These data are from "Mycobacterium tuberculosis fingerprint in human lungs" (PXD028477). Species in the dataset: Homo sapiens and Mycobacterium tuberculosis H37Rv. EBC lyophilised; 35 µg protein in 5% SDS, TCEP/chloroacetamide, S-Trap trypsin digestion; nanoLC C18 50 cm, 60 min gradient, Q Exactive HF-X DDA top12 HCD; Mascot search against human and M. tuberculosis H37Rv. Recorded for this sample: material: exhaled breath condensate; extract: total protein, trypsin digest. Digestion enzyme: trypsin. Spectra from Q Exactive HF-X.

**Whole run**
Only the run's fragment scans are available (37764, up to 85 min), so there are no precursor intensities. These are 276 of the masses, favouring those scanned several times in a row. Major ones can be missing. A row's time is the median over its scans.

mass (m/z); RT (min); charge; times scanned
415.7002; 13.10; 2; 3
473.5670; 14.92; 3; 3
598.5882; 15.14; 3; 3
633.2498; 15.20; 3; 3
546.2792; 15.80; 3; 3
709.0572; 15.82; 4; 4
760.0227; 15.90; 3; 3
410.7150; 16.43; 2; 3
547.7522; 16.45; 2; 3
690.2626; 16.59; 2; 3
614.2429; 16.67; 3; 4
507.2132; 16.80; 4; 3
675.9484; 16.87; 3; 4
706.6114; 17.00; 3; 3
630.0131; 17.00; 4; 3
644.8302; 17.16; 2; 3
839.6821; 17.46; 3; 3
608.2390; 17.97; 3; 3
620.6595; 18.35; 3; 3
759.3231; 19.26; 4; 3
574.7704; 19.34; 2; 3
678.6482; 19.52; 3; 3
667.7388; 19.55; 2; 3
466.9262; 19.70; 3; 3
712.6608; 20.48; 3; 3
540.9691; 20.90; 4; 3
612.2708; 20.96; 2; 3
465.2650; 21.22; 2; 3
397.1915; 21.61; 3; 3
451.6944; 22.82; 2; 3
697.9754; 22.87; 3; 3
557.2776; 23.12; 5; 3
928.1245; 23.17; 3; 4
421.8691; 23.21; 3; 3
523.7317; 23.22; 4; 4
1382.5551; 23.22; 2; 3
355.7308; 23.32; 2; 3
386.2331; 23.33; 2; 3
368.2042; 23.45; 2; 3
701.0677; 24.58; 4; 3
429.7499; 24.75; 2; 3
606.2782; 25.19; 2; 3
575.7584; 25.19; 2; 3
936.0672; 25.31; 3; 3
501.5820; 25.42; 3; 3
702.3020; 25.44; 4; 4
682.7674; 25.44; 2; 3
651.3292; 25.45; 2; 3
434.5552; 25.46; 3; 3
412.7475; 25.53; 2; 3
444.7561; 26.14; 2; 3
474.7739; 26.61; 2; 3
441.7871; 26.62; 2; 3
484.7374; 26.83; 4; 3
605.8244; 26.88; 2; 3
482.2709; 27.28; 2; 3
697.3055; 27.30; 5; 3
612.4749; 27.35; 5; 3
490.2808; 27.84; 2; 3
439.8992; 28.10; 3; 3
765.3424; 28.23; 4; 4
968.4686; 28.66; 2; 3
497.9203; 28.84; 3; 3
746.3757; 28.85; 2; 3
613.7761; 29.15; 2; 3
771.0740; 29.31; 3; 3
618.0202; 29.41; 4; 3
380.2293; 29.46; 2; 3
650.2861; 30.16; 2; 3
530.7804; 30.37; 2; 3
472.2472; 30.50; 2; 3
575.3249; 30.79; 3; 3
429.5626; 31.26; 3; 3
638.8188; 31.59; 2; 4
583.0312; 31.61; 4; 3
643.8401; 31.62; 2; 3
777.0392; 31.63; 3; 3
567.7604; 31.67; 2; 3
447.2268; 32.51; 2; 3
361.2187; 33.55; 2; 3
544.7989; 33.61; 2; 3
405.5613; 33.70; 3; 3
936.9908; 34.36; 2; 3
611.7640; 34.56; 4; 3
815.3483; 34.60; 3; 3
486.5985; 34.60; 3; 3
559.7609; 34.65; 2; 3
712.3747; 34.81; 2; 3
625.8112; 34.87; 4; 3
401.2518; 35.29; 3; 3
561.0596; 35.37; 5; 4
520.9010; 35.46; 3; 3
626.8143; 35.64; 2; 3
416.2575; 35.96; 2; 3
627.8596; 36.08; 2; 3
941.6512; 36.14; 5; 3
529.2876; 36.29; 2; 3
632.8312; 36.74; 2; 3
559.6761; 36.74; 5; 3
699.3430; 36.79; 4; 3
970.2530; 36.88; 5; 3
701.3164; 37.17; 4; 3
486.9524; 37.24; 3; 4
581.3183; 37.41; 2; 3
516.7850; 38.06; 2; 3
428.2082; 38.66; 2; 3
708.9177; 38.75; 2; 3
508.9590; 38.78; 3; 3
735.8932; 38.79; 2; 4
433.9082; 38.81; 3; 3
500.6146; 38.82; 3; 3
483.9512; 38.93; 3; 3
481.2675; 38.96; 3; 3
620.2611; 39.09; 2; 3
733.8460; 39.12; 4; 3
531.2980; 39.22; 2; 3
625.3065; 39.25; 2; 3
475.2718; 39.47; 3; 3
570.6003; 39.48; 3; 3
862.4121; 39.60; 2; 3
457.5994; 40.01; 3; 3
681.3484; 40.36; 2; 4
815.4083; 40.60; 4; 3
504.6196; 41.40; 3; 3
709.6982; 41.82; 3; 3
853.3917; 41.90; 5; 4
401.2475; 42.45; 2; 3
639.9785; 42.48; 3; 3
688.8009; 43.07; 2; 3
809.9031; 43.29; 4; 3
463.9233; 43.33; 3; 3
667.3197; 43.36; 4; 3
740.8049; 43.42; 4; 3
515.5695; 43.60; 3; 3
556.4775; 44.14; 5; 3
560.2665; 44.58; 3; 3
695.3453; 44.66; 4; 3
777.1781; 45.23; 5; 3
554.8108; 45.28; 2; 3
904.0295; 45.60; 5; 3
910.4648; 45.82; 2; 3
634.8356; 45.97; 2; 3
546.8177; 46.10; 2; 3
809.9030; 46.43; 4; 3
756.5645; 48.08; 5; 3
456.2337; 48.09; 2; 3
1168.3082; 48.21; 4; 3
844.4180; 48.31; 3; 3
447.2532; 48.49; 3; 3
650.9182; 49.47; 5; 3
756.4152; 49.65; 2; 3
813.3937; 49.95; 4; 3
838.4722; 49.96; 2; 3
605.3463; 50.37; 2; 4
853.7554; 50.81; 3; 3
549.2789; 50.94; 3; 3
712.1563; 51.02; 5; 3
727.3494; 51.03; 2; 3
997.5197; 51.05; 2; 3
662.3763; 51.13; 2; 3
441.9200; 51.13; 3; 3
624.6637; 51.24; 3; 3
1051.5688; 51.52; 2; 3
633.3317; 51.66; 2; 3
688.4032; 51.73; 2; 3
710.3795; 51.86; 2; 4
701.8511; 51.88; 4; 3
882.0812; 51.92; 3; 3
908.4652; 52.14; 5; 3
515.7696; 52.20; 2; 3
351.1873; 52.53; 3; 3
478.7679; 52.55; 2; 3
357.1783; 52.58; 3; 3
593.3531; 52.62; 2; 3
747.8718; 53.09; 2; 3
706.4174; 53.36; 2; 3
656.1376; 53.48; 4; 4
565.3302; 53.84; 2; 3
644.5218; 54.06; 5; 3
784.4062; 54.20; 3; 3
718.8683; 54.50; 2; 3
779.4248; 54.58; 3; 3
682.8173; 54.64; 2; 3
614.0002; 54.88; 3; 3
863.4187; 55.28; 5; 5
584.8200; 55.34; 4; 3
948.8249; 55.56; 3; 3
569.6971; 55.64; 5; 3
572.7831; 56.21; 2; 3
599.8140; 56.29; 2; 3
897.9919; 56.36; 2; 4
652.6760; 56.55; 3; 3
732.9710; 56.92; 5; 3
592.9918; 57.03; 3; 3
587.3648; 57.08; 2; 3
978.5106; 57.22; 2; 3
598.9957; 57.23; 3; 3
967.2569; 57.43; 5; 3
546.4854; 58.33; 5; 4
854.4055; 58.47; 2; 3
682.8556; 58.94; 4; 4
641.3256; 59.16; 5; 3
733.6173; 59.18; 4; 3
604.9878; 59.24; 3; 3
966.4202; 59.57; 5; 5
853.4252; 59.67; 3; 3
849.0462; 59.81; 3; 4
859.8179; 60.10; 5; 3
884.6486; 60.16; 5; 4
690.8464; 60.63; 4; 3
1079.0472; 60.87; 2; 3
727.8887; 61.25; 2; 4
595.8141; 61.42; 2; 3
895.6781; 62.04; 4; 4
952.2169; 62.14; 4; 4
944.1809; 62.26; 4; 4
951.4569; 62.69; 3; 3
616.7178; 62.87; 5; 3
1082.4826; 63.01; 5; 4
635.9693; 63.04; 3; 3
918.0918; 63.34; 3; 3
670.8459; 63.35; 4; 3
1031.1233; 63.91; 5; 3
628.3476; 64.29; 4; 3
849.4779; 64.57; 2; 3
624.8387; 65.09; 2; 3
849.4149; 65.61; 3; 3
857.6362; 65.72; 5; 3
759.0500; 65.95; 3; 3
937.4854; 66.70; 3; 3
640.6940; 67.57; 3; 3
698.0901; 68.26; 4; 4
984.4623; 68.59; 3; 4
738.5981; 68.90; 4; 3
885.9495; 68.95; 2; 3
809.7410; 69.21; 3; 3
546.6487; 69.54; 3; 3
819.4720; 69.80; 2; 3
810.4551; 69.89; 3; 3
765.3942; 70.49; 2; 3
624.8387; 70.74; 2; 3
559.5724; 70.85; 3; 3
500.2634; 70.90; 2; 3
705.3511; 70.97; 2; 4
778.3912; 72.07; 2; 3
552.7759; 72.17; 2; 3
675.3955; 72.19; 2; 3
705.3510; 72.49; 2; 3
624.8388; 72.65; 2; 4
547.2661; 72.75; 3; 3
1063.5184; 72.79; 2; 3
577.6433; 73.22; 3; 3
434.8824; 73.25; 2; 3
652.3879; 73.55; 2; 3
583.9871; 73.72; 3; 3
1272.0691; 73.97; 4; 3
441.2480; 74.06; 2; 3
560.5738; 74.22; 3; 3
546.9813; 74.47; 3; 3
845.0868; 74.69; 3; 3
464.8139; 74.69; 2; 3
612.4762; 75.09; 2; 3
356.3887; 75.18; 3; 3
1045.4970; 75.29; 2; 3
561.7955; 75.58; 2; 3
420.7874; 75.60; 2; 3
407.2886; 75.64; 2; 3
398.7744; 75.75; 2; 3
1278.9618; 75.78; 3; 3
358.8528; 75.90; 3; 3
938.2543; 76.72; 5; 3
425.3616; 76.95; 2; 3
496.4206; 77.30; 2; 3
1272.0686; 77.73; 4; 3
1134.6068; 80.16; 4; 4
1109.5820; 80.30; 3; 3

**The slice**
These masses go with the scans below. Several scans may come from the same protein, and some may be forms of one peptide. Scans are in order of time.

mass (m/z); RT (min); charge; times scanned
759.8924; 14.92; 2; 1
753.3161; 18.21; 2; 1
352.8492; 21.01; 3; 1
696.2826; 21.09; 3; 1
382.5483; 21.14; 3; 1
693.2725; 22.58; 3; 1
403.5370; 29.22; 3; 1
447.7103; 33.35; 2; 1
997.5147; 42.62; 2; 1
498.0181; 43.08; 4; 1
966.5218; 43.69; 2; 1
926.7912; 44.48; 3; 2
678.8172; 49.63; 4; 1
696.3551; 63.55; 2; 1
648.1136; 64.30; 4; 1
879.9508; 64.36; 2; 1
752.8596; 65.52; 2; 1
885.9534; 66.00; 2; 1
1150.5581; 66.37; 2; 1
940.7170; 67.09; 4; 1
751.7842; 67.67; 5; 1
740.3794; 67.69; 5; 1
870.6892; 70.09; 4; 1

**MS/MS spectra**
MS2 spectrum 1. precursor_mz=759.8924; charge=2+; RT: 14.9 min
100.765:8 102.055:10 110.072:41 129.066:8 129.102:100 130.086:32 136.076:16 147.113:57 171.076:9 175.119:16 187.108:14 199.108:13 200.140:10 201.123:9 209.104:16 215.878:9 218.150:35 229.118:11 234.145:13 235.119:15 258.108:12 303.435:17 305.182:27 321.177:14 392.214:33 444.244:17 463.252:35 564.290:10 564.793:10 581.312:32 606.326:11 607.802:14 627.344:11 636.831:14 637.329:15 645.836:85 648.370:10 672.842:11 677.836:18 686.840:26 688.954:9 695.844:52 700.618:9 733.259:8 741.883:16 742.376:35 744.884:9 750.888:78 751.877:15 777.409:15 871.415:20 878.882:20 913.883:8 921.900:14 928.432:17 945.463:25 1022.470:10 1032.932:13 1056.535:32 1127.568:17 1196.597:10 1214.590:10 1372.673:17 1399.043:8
Top hit: LDELRDEGKASSAK
How sure: 99%
Peak labels:
ion	m/z
y1	147.113
y2	218.150
y3	305.182
y4	392.214
y5	463.252
y7	648.370
y8	777.409
y11^2	581.312
y12^2	645.836
b2	229.118
b5	627.344
b6	742.376
b7	871.415
b8	928.432
b9	1056.535
b10	1127.568
b10^2	564.290
b11	1214.590
b11^2	607.802
b13	1372.673
b13^2	686.840
y1-H2O	129.102
y1-NH3	130.086
y2-H2O	200.140
y12-H2O^2	636.831
y12-NH3^2	637.329
b11-H2O	1196.597
b13-H2O^2	677.836
a2	201.123
parent-H2O^2	750.888
imm. E	102.055
b10^2 iso1	564.793

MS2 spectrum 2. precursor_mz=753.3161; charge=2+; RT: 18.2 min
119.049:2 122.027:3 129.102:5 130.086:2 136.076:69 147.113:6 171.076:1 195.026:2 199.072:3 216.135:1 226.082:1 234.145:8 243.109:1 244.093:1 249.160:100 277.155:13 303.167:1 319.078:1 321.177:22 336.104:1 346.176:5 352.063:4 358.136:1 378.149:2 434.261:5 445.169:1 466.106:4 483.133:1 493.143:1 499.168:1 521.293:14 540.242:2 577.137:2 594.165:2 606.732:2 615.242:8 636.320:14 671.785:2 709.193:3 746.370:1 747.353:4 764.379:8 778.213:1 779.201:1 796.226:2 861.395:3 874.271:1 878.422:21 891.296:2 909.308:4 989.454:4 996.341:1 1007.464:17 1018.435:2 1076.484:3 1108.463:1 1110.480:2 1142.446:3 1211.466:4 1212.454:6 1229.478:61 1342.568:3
Top hit: YIC[+119.0041]ENQDSISSK
How sure: 90%
Peak labels:
ion	m/z
y1	147.113
y2	234.145
y3	321.177
y4	434.261
y5	521.293
y6	636.320
y7	764.379
y8	878.422
y9	1007.464
y10	1229.478
y10^2	615.242
y11	1342.568
y11^2	671.785
b2	277.155
b3	499.168
y1-H2O	129.102
y1-NH3	130.086
y2-H2O	216.135
y3-H2O	303.167
y7-H2O	746.370
y7-NH3	747.353
y8-NH3	861.395
y9-H2O	989.454
y10-H2O	1211.466
y10-NH3	1212.454
y10-NH3^2	606.732
a2	249.160
int. EN-H2O	226.082
int. NQ	243.109
int. EN	244.093
int. IC[+119.0041]	336.104
int. C[+119.0041]E	352.063
int. NQD	358.136
int. NQDS	445.169
int. C[+119.0041]EN	466.106
int. C[+119.0041]ENQ	594.165
imm. Y	136.076

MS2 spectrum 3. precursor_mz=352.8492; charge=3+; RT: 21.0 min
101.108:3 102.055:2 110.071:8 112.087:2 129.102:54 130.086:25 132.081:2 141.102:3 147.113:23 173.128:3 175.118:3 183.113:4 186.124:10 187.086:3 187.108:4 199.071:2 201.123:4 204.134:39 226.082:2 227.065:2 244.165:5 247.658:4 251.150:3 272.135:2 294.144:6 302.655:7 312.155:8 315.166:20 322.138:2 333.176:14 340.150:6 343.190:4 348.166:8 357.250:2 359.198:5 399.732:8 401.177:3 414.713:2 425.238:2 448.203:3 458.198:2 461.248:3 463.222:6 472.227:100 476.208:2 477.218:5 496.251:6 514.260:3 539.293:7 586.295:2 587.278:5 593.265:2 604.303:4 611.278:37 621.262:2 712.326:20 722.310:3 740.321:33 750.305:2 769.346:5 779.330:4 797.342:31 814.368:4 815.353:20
Top hit: LDE[-18.0106]LRDEGK
How sure: 65%
Next best: LD[-18.0106]ELRDEGK - 20%
Peak labels for the first candidate:
ion	m/z
y1	147.113
y2	204.134
y3	333.176
y4	448.203
y5	604.303
y5^2	302.655
y6^2	359.198
y7^2	414.713
y8^2	472.227
b3	340.150
y1-H2O	129.102
y1-NH3	130.086
y2-H2O	186.124
y2-NH3	187.108
y3-H2O	315.166
y5-H2O	586.295
y5-NH3	587.278
y5-NH3^2	294.144
y8-H2O^2	463.222
b3-H2O	322.138
a2	201.123
a3	312.155
int. DE[-18.0106]-CO	199.071
int. DE[-18.0106]	227.065
int. RD	272.135
int. RDE	401.177
int. RDEG	458.198
int. DE[-18.0106]LR	496.251
int. LRDE	514.260
imm. K	101.108
imm. E	102.055
imm. R-NH3	112.087

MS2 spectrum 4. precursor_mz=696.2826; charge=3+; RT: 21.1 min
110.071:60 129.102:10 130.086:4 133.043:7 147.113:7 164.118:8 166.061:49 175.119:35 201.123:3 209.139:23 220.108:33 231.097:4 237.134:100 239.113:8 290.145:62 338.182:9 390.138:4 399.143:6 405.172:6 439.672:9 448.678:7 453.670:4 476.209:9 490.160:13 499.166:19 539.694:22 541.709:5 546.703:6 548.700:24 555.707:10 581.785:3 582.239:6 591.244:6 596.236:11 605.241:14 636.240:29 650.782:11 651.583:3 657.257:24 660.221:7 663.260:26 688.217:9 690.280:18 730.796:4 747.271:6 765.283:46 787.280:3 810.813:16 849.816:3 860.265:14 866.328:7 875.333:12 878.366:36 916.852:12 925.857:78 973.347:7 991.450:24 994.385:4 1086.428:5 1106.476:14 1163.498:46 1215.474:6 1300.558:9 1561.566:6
Top hit: VHTEC[+57.0215]C[+57.0215]HGDLLEC[+57.0215]ADDR
How sure: 99%
Peak labels:
ion	m/z
y1	175.119
y2	290.145
y3	405.172
y4	476.209
y5	636.240
y6	765.283
y7	878.366
y8	991.450
y9	1106.476
y10	1163.498
y11	1300.558
y11^2	650.782
y12^2	730.796
y13^2	810.813
y14^2	875.333
y15^2	925.857
y16^2	994.385
y16^3	663.260
b2	237.134
b3	338.182
b6	787.280
b9^2	548.700
b10^2	605.241
y6-H2O	747.271
y14-H2O^2	866.328
y15-H2O^2	916.852
b7-H2O^2	453.670
b9-H2O^2	539.694
b10-H2O^2	596.236
a2	209.139
parent-H2O^3	690.280
int. TE	231.097
int. HT	239.113
imm. H	110.071
imm. C(cam)	133.043

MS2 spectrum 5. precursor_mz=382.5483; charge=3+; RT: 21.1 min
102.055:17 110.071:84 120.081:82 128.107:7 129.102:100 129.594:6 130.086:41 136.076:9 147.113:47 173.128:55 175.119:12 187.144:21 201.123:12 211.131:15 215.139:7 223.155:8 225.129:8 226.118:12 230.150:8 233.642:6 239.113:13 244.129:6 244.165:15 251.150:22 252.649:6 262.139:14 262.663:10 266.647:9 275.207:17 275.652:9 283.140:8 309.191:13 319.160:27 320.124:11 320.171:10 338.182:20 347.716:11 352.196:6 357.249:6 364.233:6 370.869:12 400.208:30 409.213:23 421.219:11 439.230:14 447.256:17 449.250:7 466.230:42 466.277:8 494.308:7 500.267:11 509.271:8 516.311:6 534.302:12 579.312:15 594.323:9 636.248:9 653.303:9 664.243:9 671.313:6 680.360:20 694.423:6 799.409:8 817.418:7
Top hit: KSLHTLFGDK
How sure: 99%
Peak labels:
ion	m/z
y1	147.113
y2	262.139
y3	319.160
y4	466.230
y5	579.312
y6	680.360
y7	817.418
y7^2	409.213
y9^2	509.271
b4	466.277
b4^2	233.642
b9^2	500.267
y1-H2O	129.102
y1-NH3	130.086
y2-H2O	244.129
y7-H2O	799.409
y7-H2O^2	400.208
b4-NH3	449.250
b4-NH3^2	225.129
b5-NH3^2	275.652
int. SL-CO	173.128
int. TL-CO	187.144
int. SL	201.123
int. TL	215.139
int. LH-CO	223.155
int. HT	239.113
int. LH	251.150
int. FGD	320.124
int. SLH-H2O	320.171
int. SLH	338.182
int. LHT	352.196
int. SLHT	439.230
imm. H	110.071
imm. F	120.081

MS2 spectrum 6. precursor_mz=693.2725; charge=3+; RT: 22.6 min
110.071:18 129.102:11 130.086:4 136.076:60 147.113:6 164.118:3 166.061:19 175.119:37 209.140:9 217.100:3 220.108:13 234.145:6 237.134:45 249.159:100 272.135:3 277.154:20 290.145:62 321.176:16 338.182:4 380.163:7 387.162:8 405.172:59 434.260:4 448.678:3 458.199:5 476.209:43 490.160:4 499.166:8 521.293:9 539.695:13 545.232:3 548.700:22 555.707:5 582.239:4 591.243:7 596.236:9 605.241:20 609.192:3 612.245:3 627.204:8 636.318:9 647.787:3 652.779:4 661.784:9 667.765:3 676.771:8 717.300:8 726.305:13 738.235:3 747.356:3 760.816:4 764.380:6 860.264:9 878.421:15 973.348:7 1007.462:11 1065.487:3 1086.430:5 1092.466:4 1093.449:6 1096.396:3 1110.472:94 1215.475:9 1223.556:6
Relative to scan 4, this peptide measures about 9.03 Da lighter. The peaks in common include scan 4's b2, b3, b9^2, b10^2, y1, y2, y3 and y4. Shifted by that mass: scan 4's y5 to 627.204.
Top hit: VHTEC[+57.0215]C[+57.0215]HGDLLEC[+47.9847]ADDR
How sure: 90%
Peak labels:
ion	m/z
y1	175.119
y2	290.145
y3	405.172
y4	476.209
y5	627.204
b2	237.134
b3	338.182
b9	1096.396
b9^2	548.700
b10^2	605.241
b11^2	661.784
b12^2	726.305
y2-H2O	272.135
y3-H2O	387.162
y4-H2O	458.199
y5-H2O	609.192
y6-H2O	738.235
b9-H2O^2	539.695
b10-H2O^2	596.236
b11-H2O^2	652.779
b12-H2O^2	717.300
a2	209.140
imm. H	110.071

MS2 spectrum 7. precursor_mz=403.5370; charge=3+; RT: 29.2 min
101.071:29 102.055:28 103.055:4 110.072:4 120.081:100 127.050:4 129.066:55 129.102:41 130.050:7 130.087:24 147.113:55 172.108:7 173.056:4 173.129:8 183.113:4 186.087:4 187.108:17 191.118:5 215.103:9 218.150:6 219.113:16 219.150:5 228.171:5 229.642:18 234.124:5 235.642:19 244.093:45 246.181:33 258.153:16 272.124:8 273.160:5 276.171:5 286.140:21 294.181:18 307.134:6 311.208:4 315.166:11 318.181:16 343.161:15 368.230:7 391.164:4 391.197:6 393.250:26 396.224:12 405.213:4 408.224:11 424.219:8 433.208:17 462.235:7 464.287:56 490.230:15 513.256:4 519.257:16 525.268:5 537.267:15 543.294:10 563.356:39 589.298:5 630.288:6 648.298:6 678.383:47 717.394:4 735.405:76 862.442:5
Top hit: FKDLGE[-18.0106]ENFK
How sure: 50%
Next best: FKD[-18.0106]LGEENFK - 35%; something unlisted - 15%
Peak labels for the first candidate:
ion	m/z
y1	147.113
y2	294.181
y3	408.224
y4	537.267
y5	648.298
b2	276.171
b3	391.197
y1-H2O	129.102
y1-NH3	130.087
y4-H2O	519.257
y5-H2O	630.288
b5-H2O	543.294
int. DLG	286.140
int. ENF	391.164
imm. E	102.055
imm. F	120.081

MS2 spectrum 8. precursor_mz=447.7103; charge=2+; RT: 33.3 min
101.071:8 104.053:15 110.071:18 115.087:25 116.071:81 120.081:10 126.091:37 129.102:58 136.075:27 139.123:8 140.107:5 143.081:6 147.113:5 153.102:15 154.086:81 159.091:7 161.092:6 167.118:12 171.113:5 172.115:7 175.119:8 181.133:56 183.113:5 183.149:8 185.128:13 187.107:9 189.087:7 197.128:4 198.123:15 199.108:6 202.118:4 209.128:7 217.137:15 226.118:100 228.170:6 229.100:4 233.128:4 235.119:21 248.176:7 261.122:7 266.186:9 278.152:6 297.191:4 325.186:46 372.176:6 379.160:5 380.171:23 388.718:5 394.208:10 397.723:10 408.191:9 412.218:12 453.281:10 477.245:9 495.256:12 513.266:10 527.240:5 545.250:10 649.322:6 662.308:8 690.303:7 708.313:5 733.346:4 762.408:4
Top hit: HPYFYAP
How sure: 90%
Peak labels:
ion	m/z
y1	116.071
y2	187.107
b2	235.119
b4	545.250
b5	708.313
b3-H2O	380.171
b4-H2O	527.240
b5-H2O	690.303
int. PYF	408.191
imm. H	110.071
imm. F	120.081
imm. Y	136.075

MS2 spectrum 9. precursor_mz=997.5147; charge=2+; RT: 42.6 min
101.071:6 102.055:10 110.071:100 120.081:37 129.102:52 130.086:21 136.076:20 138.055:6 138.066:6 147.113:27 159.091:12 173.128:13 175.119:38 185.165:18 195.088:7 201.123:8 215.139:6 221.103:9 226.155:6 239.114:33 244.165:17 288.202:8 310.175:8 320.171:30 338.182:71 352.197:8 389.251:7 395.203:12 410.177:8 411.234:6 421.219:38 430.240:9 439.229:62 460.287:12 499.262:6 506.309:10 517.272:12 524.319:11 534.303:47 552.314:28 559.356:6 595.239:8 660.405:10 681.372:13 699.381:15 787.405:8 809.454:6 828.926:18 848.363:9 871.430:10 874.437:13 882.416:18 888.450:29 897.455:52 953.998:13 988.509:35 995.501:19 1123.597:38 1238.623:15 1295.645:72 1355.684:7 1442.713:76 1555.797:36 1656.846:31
Top hit: SLHTLFGDKLC[+119.0041]TVATLR
How sure: 90%
Peak labels:
ion	m/z
y1	175.119
y2	288.202
y3	389.251
y4	460.287
y5	559.356
y6	660.405
y7	882.416
y8	995.501
y9	1123.597
y10	1238.623
y11	1295.645
y12	1442.713
y13	1555.797
y14	1656.846
y14^2	828.926
y15^2	897.455
y16^2	953.998
b2	201.123
b3	338.182
b4	439.229
b5	552.314
b6	699.381
b8	871.430
y15-H2O^2	888.450
b3-H2O	320.171
b4-H2O	421.219
b5-H2O	534.303
b6-H2O	681.372
a2	173.128
a4	411.234
a5	524.319
parent-H2O^2	988.509
int. TL	215.139
int. HT-H2O	221.103
int. HT	239.114
int. LHT	352.197
imm. H	110.071
imm. F	120.081

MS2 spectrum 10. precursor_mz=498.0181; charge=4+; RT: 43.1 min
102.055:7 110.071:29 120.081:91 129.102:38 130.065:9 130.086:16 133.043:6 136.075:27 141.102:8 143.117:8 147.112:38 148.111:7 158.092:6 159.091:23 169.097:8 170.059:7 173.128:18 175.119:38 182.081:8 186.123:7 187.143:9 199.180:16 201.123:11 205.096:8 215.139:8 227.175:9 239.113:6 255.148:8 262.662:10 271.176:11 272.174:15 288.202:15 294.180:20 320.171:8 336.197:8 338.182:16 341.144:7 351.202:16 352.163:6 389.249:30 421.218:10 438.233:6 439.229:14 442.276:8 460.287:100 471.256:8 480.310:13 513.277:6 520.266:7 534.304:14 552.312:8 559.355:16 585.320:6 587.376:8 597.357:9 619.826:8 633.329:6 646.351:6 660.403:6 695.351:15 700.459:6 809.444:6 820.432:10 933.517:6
Compared with scan 9, the neutral mass is about 4.97 Da lighter. Shared peaks include that scan's b4, b5, y1, y2, y3, y4, y5 and y6.
Top hit: SLHTLFGDK[+57.0215]LC[+57.0215]TVATLR
How sure: 65%
Next best: something unlisted - 35%
Peak labels:
ion	m/z
y1	175.119
y2	288.202
y3	389.249
y4	460.287
y5	559.355
y6	660.403
y7	820.432
y8	933.517
b2	201.123
b3	338.182
b4	439.229
b5	552.312
b10^2	585.320
y1-NH3	158.092
y2-NH3	271.176
y3-H2O^2	186.123
y4-H2O	442.276
b3-H2O	320.171
b4-H2O	421.218
b5-H2O	534.304
b9-NH3^2	520.266
a2	173.128
int. TL-CO	187.143
int. FG	205.096
int. TL	215.139
int. HT	239.113
int. GDK[+57.0215]L	471.256
imm. H	110.071
imm. F	120.081
imm. C(cam)	133.043

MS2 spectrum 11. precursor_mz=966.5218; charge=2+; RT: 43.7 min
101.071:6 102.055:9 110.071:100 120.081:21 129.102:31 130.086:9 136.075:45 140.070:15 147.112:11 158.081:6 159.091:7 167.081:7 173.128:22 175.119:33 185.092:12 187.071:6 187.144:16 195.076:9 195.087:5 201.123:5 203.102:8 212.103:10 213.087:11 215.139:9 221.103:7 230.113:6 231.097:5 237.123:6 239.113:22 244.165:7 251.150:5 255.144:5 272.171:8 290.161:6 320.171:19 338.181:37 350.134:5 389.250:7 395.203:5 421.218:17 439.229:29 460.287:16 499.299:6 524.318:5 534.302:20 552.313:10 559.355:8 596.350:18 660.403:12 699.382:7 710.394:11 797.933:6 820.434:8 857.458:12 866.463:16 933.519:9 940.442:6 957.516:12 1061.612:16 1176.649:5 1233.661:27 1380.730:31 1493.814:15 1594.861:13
Compared with scan 9, the neutral mass is about 61.99 Da lighter. Recurring here: that scan's b4, b5, b6, y1, y3, y4, y5 and y6. Shifted by that mass: that scan's y7 to 820.434, y8 to 933.519, y9 to 1061.612, y10 to 1176.649, y11 to 1233.661.
Top hit: SLHTLFGDKLC[+57.0215]TVATLR
How sure: 99%
Peak labels:
ion	m/z
y1	175.119
y3	389.250
y4	460.287
y5	559.355
y6	660.403
y7	820.434
y8	933.519
y9	1061.612
y10	1176.649
y11	1233.661
y12	1380.730
y13	1493.814
y14	1594.861
y14^2	797.933
y15^2	866.463
b2	201.123
b3	338.181
b4	439.229
b5	552.313
b6	699.382
y15-H2O^2	857.458
b3-H2O	320.171
b4-H2O	421.218
b5-H2O	534.302
a2	173.128
a5	524.318
parent-H2O^2	957.516
int. TL-CO	187.144
int. TL	215.139
int. HT-H2O	221.103
int. HT	239.113
int. LH	251.150
imm. H	110.071
imm. F	120.081

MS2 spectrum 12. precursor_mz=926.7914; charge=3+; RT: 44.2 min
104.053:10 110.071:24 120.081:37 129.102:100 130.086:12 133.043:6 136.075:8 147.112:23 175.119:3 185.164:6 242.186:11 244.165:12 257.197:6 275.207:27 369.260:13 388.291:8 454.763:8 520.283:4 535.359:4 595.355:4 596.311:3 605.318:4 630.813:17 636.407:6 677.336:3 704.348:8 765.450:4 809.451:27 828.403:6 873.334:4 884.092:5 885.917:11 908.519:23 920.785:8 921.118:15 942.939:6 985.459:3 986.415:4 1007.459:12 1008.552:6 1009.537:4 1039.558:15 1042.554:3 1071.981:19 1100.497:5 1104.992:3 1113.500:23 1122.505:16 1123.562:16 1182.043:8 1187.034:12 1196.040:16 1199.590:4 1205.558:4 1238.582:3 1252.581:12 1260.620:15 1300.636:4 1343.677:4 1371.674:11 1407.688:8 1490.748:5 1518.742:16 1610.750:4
Top hit: LVRPEVDVMC[+57.0215]TAFHDNEETFLKK
How sure: 99%
Peak labels:
ion	m/z
y1	147.112
y2	275.207
y3	388.291
y4	535.359
y5	636.407
y6	765.450
y9	1123.562
y10	1260.620
y10^2	630.813
y11	1407.688
y11^2	704.348
y16^2	985.459
y20^2	1205.558
b3	369.260
b5	595.355
b7	809.451
b8	908.519
b8^2	454.763
b9	1039.558
b9^2	520.283
b10	1199.590
b11	1300.636
b12	1371.674
b13	1518.742
b14^2	828.403
b15^2	885.917
b16^2	942.939
b17^2	1007.459
b18^2	1071.981
b19^2	1122.505
b20^2	1196.040
b21^2	1252.581
y1-H2O	129.102
y1-NH3	130.086
y2-H2O	257.197
b12-H2O^2	677.336
b19-H2O^2	1113.500
b20-H2O^2	1187.034
a2	185.164
a12	1343.677
a13	1490.748
parent-H2O^3	920.785
parent-NH3^3	921.118
int. LK	242.186
imm. M	104.053
imm. H	110.071
imm. F	120.081
imm. C(cam)	133.043

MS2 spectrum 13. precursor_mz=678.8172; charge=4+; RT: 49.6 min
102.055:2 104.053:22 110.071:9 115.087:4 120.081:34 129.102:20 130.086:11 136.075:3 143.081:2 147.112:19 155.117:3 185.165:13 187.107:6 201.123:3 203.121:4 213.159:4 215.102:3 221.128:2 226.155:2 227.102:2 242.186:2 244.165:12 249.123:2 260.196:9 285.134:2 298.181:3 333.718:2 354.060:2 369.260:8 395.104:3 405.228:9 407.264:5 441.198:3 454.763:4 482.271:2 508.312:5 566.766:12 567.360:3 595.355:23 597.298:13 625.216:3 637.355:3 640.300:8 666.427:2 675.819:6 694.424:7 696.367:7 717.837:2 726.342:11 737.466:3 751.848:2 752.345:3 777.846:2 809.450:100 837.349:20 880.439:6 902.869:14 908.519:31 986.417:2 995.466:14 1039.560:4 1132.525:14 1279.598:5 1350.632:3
Compared with scan 12, this peptide measures about 66.11 Da lighter. Shared peaks include that scan's b3, b5, b7, b8, b8^2, b9 and y1.
Top hit: LVRPEVDVMC[+119.0041]TAFHDNEETFLK
How sure: 90%
Peak labels:
ion	m/z
y1	147.112
y2	260.196
y3	407.264
y4	508.312
y5	637.355
y7	880.439
y8	995.466
y9	1132.525
y9^2	566.766
y10	1279.598
y10^2	640.300
y11	1350.632
y11^2	675.819
y12^2	726.342
y13^2	837.349
y14^2	902.869
b2	213.159
b3	369.260
b5	595.355
b5^2	298.181
b6	694.424
b7	809.450
b7^2	405.228
b8	908.519
b8^2	454.763
b9	1039.560
y1-H2O	129.102
y1-NH3	130.086
y2-H2O	242.186
a2	185.165
a5	567.360
a6	666.427
int. VD-CO	187.107
int. VD	215.102
int. TF-CO	221.128
int. PE	227.102
int. TF	249.123
int. FH	285.134
int. MC[+119.0041]	354.060
int. C[+119.0041]TA	395.104
int. PEVD	441.198
int. VRPE	482.271
imm. E	102.055
imm. M	104.053
imm. H	110.071
imm. F	120.081

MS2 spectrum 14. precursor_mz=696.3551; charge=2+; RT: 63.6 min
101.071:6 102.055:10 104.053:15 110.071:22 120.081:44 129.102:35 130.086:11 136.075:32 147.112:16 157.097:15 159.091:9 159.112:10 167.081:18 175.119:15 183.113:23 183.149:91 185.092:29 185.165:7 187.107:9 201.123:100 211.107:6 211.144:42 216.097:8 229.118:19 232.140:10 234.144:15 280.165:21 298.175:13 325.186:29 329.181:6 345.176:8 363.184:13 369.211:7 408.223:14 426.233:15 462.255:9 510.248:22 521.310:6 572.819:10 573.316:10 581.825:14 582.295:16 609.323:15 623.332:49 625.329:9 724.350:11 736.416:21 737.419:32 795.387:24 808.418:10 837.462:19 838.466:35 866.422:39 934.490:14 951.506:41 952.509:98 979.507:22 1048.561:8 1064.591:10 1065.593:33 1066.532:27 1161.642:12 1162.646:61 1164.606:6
Top hit: DLPSLAADFVESK
How sure: 99%
Peak labels:
ion	m/z
y1	147.112
y2	234.144
y3	363.184
y4	462.255
y5	609.323
y6	724.350
y7	795.387
y8	866.422
y9	979.507
y10	1066.532
y11^2	582.295
b2	229.118
y1-H2O	129.102
y1-NH3	130.086
y3-H2O	345.176
b2-H2O	211.107
a2	201.123
a3	298.175
int. PSLA	369.211
imm. E	102.055
imm. F	120.081

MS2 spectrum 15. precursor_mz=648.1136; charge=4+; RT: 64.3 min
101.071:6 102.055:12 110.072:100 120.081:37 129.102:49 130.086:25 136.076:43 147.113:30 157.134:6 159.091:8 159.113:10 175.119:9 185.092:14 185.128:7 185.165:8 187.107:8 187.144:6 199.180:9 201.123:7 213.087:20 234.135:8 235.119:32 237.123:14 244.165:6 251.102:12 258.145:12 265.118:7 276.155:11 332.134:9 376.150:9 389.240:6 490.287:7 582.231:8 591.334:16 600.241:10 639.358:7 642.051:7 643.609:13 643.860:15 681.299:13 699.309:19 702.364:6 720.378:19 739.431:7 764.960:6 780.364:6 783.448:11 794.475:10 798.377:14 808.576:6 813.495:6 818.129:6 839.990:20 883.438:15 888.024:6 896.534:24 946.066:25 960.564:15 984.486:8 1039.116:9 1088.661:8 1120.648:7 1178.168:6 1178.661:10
Top hit: HPDYSVVLLLRLAKTYETTLEK
How sure: 99%
Peak labels:
ion	m/z
y1	147.113
y2	276.155
y3	389.240
y4	490.287
y5	591.334
y6	720.378
y7	883.438
y8	984.486
y13^2	783.448
y14^2	839.990
y15^2	896.534
y16^2	946.066
y18^2	1039.116
y19^2	1120.648
y20^2	1178.168
y21^3	818.129
b2	235.119
b5	600.241
b6	699.309
b7	798.377
b13^2	739.431
y1-H2O	129.102
y1-NH3	130.086
y2-H2O	258.145
y6-H2O	702.364
y15-NH3^2	888.024
b3-H2O	332.134
b5-H2O	582.231
b6-H2O	681.299
b7-H2O	780.364
b14-H2O^2	794.475
parent-H2O^4	643.609
parent-NH3^4	643.860
int. LA-CO	157.134
int. SV-CO	159.113
int. PD-CO	185.092
int. LA	185.128
int. SV	187.107
int. PD	213.087
int. TY-CO	237.123
int. YS	251.102
int. TY	265.118
int. PDY	376.150
imm. E	102.055
imm. H	110.072
imm. Y	136.076
y20^2 iso1	1178.661

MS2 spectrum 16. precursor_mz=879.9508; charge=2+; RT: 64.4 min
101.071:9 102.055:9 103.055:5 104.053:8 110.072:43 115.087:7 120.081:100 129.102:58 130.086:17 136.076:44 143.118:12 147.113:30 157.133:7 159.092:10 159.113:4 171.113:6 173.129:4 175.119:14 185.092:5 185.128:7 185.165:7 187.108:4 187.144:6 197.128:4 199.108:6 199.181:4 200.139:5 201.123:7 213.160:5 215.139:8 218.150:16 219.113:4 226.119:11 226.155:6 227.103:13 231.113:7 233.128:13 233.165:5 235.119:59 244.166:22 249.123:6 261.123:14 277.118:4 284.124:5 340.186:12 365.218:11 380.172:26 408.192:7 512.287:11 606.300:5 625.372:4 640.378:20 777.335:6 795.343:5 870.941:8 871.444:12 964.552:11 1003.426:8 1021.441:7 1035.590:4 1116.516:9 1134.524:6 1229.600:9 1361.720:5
Top hit: no peptide assigned

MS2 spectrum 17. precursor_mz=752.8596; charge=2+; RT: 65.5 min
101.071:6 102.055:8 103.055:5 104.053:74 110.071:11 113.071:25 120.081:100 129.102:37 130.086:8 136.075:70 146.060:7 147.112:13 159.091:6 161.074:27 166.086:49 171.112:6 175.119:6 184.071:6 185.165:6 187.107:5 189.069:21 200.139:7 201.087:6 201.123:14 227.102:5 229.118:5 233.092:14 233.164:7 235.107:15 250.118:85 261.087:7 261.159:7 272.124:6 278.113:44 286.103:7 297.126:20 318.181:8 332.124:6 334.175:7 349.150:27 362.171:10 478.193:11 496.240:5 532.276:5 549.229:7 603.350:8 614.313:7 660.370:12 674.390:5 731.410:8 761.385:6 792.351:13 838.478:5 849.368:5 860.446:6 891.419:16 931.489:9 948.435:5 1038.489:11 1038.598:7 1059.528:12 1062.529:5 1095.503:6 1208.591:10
Top hit: NYAEAKDVFLGMF
How sure: 99%
Peak labels:
ion	m/z
y1	166.086
y2	297.126
b2	278.113
b3	349.150
b4	478.193
b5	549.229
b7	792.351
b8	891.419
b9	1038.489
b11	1208.591
b2-NH3	261.087
b3-NH3	332.124
a2	250.118
int. GM-CO	161.074
int. LG	171.112
int. GM	189.069
int. AK	200.139
int. AE	201.087
int. FL-CO	233.164
int. YA	235.107
int. FL	261.159
int. AEA	272.124
int. FLG	318.181
int. DVF	362.171
imm. E	102.055
imm. M	104.053
imm. F	120.081
imm. Y	136.075

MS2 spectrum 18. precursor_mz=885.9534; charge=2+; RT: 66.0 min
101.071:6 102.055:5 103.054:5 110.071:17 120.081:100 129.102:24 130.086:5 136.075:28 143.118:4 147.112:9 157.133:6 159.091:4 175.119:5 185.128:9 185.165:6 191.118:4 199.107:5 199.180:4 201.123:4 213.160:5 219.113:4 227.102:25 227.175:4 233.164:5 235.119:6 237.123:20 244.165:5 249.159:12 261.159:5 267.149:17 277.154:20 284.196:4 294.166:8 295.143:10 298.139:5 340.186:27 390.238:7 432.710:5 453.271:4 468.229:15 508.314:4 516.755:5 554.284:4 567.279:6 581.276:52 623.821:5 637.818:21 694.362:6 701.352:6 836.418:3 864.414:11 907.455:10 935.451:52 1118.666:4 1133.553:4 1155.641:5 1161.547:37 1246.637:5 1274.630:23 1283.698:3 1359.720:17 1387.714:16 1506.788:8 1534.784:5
Top hit: RHPYFYAPELLFFA
How sure: 99%
Peak labels:
ion	m/z
y2	237.123
b2	294.166
b4	554.284
b5	701.352
b6	864.414
b7	935.451
b7^2	468.229
b8^2	516.755
b9	1161.547
b9^2	581.276
b10	1274.630
b10^2	637.818
b11	1387.714
b11^2	694.362
b12	1534.784
y2-H2O	219.113
a6	836.418
a7	907.455
a9	1133.553
a10	1246.637
a11	1359.720
a12	1506.788
int. PE-CO	199.107
int. LL-CO	199.180
int. PE	227.102
int. LL	227.175
int. LF-CO	233.164
int. HP	235.119
int. LF	261.159
int. FF-CO	267.149
int. FF	295.143
int. APE	298.139
int. PEL	340.186
int. PELL	453.271
imm. E	102.055
imm. H	110.071
imm. F	120.081
imm. Y	136.075

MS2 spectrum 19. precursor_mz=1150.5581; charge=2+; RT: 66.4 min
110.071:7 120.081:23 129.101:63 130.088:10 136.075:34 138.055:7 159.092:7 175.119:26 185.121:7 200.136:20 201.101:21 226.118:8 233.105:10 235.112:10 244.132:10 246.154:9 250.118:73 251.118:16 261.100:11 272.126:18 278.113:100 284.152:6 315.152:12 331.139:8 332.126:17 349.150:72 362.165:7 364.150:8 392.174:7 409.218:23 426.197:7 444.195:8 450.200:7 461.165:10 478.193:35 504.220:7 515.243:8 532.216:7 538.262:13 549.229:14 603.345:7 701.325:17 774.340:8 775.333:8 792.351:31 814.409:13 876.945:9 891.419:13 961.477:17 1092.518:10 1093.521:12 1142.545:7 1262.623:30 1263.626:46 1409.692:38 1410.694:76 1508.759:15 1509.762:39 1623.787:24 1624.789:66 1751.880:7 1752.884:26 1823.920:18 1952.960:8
Against scan 17, this peptide measures about 795.40 Da heavier. Shared peaks include scan 17's b2, b3, b4, b5, b7 and b8. Shifted by that mass: scan 17's y1 to 961.477 (y7 here), y2 to 1092.518 (y8 here).
Top hit: NYAEAKDVFLGMFLYEYAR
How sure: 99%
Peak labels:
ion	m/z
y1	175.119
y2	246.154
y3	409.218
y4	538.262
y5	701.325
y6	814.409
y7	961.477
y8	1092.518
y10	1262.623
y11	1409.692
y12	1508.759
y13	1623.787
y14	1751.880
b2	278.113
b3	349.150
b4	478.193
b5	549.229
b7	792.351
b8	891.419
b3-H2O	331.139
b3-NH3	332.126
b4-NH3	461.165
b7-H2O	774.340
a2	250.118
a4	450.200
int. AEA	272.126
int. YAE	364.150
imm. F	120.081
imm. Y	136.075
y8 iso1	1093.521
y10 iso1	1263.626

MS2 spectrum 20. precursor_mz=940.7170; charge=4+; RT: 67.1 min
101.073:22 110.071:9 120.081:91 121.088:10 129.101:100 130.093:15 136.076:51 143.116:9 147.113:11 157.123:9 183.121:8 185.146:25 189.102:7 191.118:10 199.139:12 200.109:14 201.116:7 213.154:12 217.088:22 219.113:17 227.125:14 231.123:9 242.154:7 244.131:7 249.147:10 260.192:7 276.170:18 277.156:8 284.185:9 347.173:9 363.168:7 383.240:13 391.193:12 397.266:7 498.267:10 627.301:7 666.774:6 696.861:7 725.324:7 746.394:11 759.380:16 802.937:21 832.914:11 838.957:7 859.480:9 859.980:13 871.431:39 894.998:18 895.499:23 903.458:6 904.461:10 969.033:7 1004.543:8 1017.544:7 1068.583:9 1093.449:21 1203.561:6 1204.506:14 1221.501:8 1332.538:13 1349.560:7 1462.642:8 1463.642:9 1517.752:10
Top hit: FKDLGEENFKALVLIAFAQYLQQC[+119.0041]PFEDHVK
How sure: 90%
Peak labels:
ion	m/z
y1	147.113
y3	383.240
y4	498.267
y7	871.431
y8	1093.449
y9	1221.501
y10	1349.560
y11	1462.642
b2	276.170
b3	391.193
b12^2	696.861
b13^2	746.394
b14^2	802.937
b15^2	859.480
b16^2	894.998
y1-H2O	129.101
y10-NH3	1332.538
y10-NH3^2	666.774
b4-NH3^2	244.131
int. AF-CO	191.118
int. AF	219.113
int. YL	277.156
int. FAQ	347.173
int. AQY	363.168
int. PFEDHV	725.324
imm. H	110.071
imm. F	120.081
imm. Y	136.076
b15^2 iso1	859.980
b16^2 iso1	895.499
y11 iso1	1463.642

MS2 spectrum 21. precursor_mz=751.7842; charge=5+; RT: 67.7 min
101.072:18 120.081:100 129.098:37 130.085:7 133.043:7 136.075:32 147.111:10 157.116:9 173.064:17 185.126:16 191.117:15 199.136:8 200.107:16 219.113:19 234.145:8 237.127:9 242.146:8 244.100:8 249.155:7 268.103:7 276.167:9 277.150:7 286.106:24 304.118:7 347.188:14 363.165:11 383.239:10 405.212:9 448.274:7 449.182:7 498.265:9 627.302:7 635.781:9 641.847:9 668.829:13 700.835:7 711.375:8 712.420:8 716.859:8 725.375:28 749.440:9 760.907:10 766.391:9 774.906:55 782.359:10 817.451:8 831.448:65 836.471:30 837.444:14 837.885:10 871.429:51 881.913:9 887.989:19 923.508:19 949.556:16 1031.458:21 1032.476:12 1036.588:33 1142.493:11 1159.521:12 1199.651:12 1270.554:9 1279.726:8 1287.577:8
Top hit: FKDLGEENFK[+57.0215]ALVLIAFAQYLQQC[+57.0215]PFEDHVK
How sure: 45%
Next best: FK[+57.0215]DLGEENFKALVLIAFAQYLQQC[+57.0215]PFEDHVK - 15%; something unlisted - 40%
Peak labels for the first candidate:
ion	m/z
y1	147.111
y3	383.239
y4	498.265
y5	627.302
y7	871.429
y8	1031.458
y9	1159.521
y10	1287.577
y11^2	700.835
y12^2	782.359
y14^2	881.913
b2	276.167
b11^2	668.829
b12^2	725.375
b13^2	774.906
b14^2	831.448
b15^2	887.989
b16^2	923.508
y1-NH3	130.085
y9-NH3	1142.493
y10-NH3	1270.554
y10-NH3^2	635.781
y13-NH3^2	837.885
b12-NH3^2	716.859
b13-NH3^2	766.391
int. AL	185.126
int. AF-CO	191.117
int. AF	219.113
int. AQY	363.165
int. QYL	405.212
imm. Q	101.072
imm. F	120.081
imm. C(cam)	133.043
imm. Y	136.075

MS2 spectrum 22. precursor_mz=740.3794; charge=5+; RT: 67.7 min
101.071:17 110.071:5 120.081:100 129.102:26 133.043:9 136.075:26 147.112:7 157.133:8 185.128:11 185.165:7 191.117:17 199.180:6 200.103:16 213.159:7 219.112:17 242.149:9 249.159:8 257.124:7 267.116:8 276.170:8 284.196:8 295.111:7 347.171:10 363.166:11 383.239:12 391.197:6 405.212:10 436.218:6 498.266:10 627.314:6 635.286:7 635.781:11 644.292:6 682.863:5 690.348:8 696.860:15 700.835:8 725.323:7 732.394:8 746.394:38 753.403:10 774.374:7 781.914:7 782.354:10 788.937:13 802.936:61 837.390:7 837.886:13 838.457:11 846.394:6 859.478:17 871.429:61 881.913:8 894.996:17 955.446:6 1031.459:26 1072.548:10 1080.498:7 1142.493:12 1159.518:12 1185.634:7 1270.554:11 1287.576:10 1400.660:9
Against scan 20, this peptide measures about 61.98 Da lighter. The peaks in common include scan 20's b13^2, b14^2, b15^2, b16^2, y1, y3, y4 and y7. Shifted by that mass: that scan's y8 to 1031.459, y9 to 1159.518, y10 to 1287.576, y11 to 1400.660.
Top hit: FKDLGEENFKALVLIAFAQYLQQC[+57.0215]PFEDHVK
How sure: 99%
Peak labels:
ion	m/z
y1	147.112
y3	383.239
y4	498.266
y5	627.314
y6	774.374
y7	871.429
y7^2	436.218
y8	1031.459
y9	1159.518
y10	1287.576
y10^2	644.292
y11	1400.660
y11^2	700.835
y13^2	846.394
y14^2	881.913
y15^2	955.446
b2	276.170
b3	391.197
b6	690.348
b9	1080.498
b12^2	696.860
b13^2	746.394
b14^2	802.936
b15^2	859.478
b16^2	894.996
y1-H2O	129.102
y9-NH3	1142.493
y10-NH3	1270.554
y10-H2O^2	635.286
y10-NH3^2	635.781
y13-H2O^2	837.390
y13-NH3^2	837.886
int. AL-CO	157.133
int. AL	185.128
int. LV-CO	185.165
int. AF-CO	191.117
int. AQ	200.103
int. LV	213.159
int. AF	219.112
int. LQ	242.149
int. QQ	257.124
int. ALV	284.196
int. FAQ	347.171
int. AQY	363.166
int. QYL	405.212
int. PFEDHV	725.323
imm. Q	101.071
imm. H	110.071
imm. F	120.081
imm. C(cam)	133.043
imm. Y	136.075

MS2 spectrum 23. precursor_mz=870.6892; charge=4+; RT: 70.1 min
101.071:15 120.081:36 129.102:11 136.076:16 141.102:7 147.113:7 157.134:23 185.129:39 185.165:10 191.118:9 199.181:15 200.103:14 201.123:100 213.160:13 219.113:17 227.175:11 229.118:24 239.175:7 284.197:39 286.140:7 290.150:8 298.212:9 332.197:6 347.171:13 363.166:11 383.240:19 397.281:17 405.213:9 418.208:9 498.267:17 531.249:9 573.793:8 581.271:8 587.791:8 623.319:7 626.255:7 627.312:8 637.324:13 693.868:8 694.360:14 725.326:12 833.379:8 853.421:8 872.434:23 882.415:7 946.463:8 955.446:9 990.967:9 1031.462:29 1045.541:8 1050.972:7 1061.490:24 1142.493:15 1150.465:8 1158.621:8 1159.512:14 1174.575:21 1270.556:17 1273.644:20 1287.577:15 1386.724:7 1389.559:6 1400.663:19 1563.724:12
Relative to scan 22, this peptide measures about 218.13 Da lighter. Shared peaks include scan 22's y3, y4, y5, y8, y9, y10, y11 and y15^2. Shifted by that mass, divided by the ion's charge: scan 22's b12^2 to 587.791 (b10^2 here), b13^2 to 637.324 (b11^2 here), b14^2 to 693.868 (b12^2 here).
Top hit: DLGEENFK[+57.0215]ALVLIAFAQYLQQC[+57.0215]PFEDHVK
How sure: 60%
Next best: something unlisted - 40%
Peak labels:
ion	m/z
y1	147.113
y3	383.240
y4	498.267
y5	627.312
y8	1031.462
y9	1159.512
y10	1287.577
y11	1400.663
y12	1563.724
y15^2	955.446
y16^2	990.967
b2	229.118
b3	286.140
b9	1061.490
b9^2	531.249
b10	1174.575
b10^2	587.791
b11	1273.644
b11^2	637.324
b12	1386.724
b12^2	693.868
y1-H2O	129.102
y7-H2O	853.421
y9-NH3	1142.493
y10-NH3	1270.556
a2	201.123
int. AL-CO	157.134
int. AL	185.129
int. LV-CO	185.165
int. AF-CO	191.118
int. LI-CO	199.181
int. AQ	200.103
int. LV	213.160
int. AF	219.113
int. LI	227.175
int. ALV	284.197
int. AFA	290.150
int. LIA	298.212
int. IAF	332.197
int. FAQ	347.171
int. AQY	363.166
int. ALVL	397.281
int. QYL	405.213
int. AFAQ	418.208
int. PFEDH	626.255
int. PFEDHV	725.326
imm. Q	101.071
imm. F	120.081
imm. Y	136.076

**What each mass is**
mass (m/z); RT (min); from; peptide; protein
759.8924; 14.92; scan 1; LDELRDEGKASSAK; ALB
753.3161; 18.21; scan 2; YIC[+119.0041]ENQDSISSK; ALB
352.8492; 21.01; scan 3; LDE[-18.0106]LRDEGK (site uncertain); ALB
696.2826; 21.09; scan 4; VHTEC[+57.0215]C[+57.0215]HGDLLEC[+57.0215]ADDR; ALB
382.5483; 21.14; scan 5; KSLHTLFGDK; ALB
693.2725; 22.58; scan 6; VHTEC[+57.0215]C[+57.0215]HGDLLEC[+47.9847]ADDR; ALB
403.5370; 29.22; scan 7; FKDLGE[-18.0106]ENFK (site uncertain); ALB
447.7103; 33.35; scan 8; HPYFYAP; ALB
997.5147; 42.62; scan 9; SLHTLFGDKLC[+119.0041]TVATLR; ALB
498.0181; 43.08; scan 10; SLHTLFGDK[+57.0215]LC[+57.0215]TVATLR (uncertain); ALB, if the peptide is right
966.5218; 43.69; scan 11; SLHTLFGDKLC[+57.0215]TVATLR; ALB
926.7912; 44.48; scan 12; LVRPEVDVMC[+57.0215]TAFHDNEETFLKK; ALB
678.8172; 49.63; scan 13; LVRPEVDVMC[+119.0041]TAFHDNEETFLK; ALB
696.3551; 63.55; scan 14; DLPSLAADFVESK; ALB
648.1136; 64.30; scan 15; HPDYSVVLLLRLAKTYETTLEK; ALB
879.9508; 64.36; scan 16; unlabelled; -
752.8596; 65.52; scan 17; NYAEAKDVFLGMF; ALB
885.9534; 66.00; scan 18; RHPYFYAPELLFFA; ALB
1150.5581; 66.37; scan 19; NYAEAKDVFLGMFLYEYAR; ALB
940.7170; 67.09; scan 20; FKDLGEENFKALVLIAFAQYLQQC[+119.0041]PFEDHVK; ALB
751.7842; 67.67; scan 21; FKDLGEENFK[+57.0215]ALVLIAFAQYLQQC[+57.0215]PFEDHVK (only a guess); ALB, if the peptide is right
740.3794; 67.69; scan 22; FKDLGEENFKALVLIAFAQYLQQC[+57.0215]PFEDHVK; ALB
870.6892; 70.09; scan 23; DLGEENFK[+57.0215]ALVLIAFAQYLQQC[+57.0215]PFEDHVK (uncertain); ALB, if the peptide is right

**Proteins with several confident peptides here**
- Scans 1, 2, 3, 4, 5, 6, 7, 8, 9, 11, 12, 13, 14, 15, 17, 18, 19, 20 and 22: 16 peptides of Albumin (ALB, P02768). These scans cover residues 35-65, 88-105, 139-161, 169-182, 206-219, 265-281, 287-298, 325-337, 342-360 and 362-383 of its 609 residues. Scans 10, 21 and 23 may belong here too.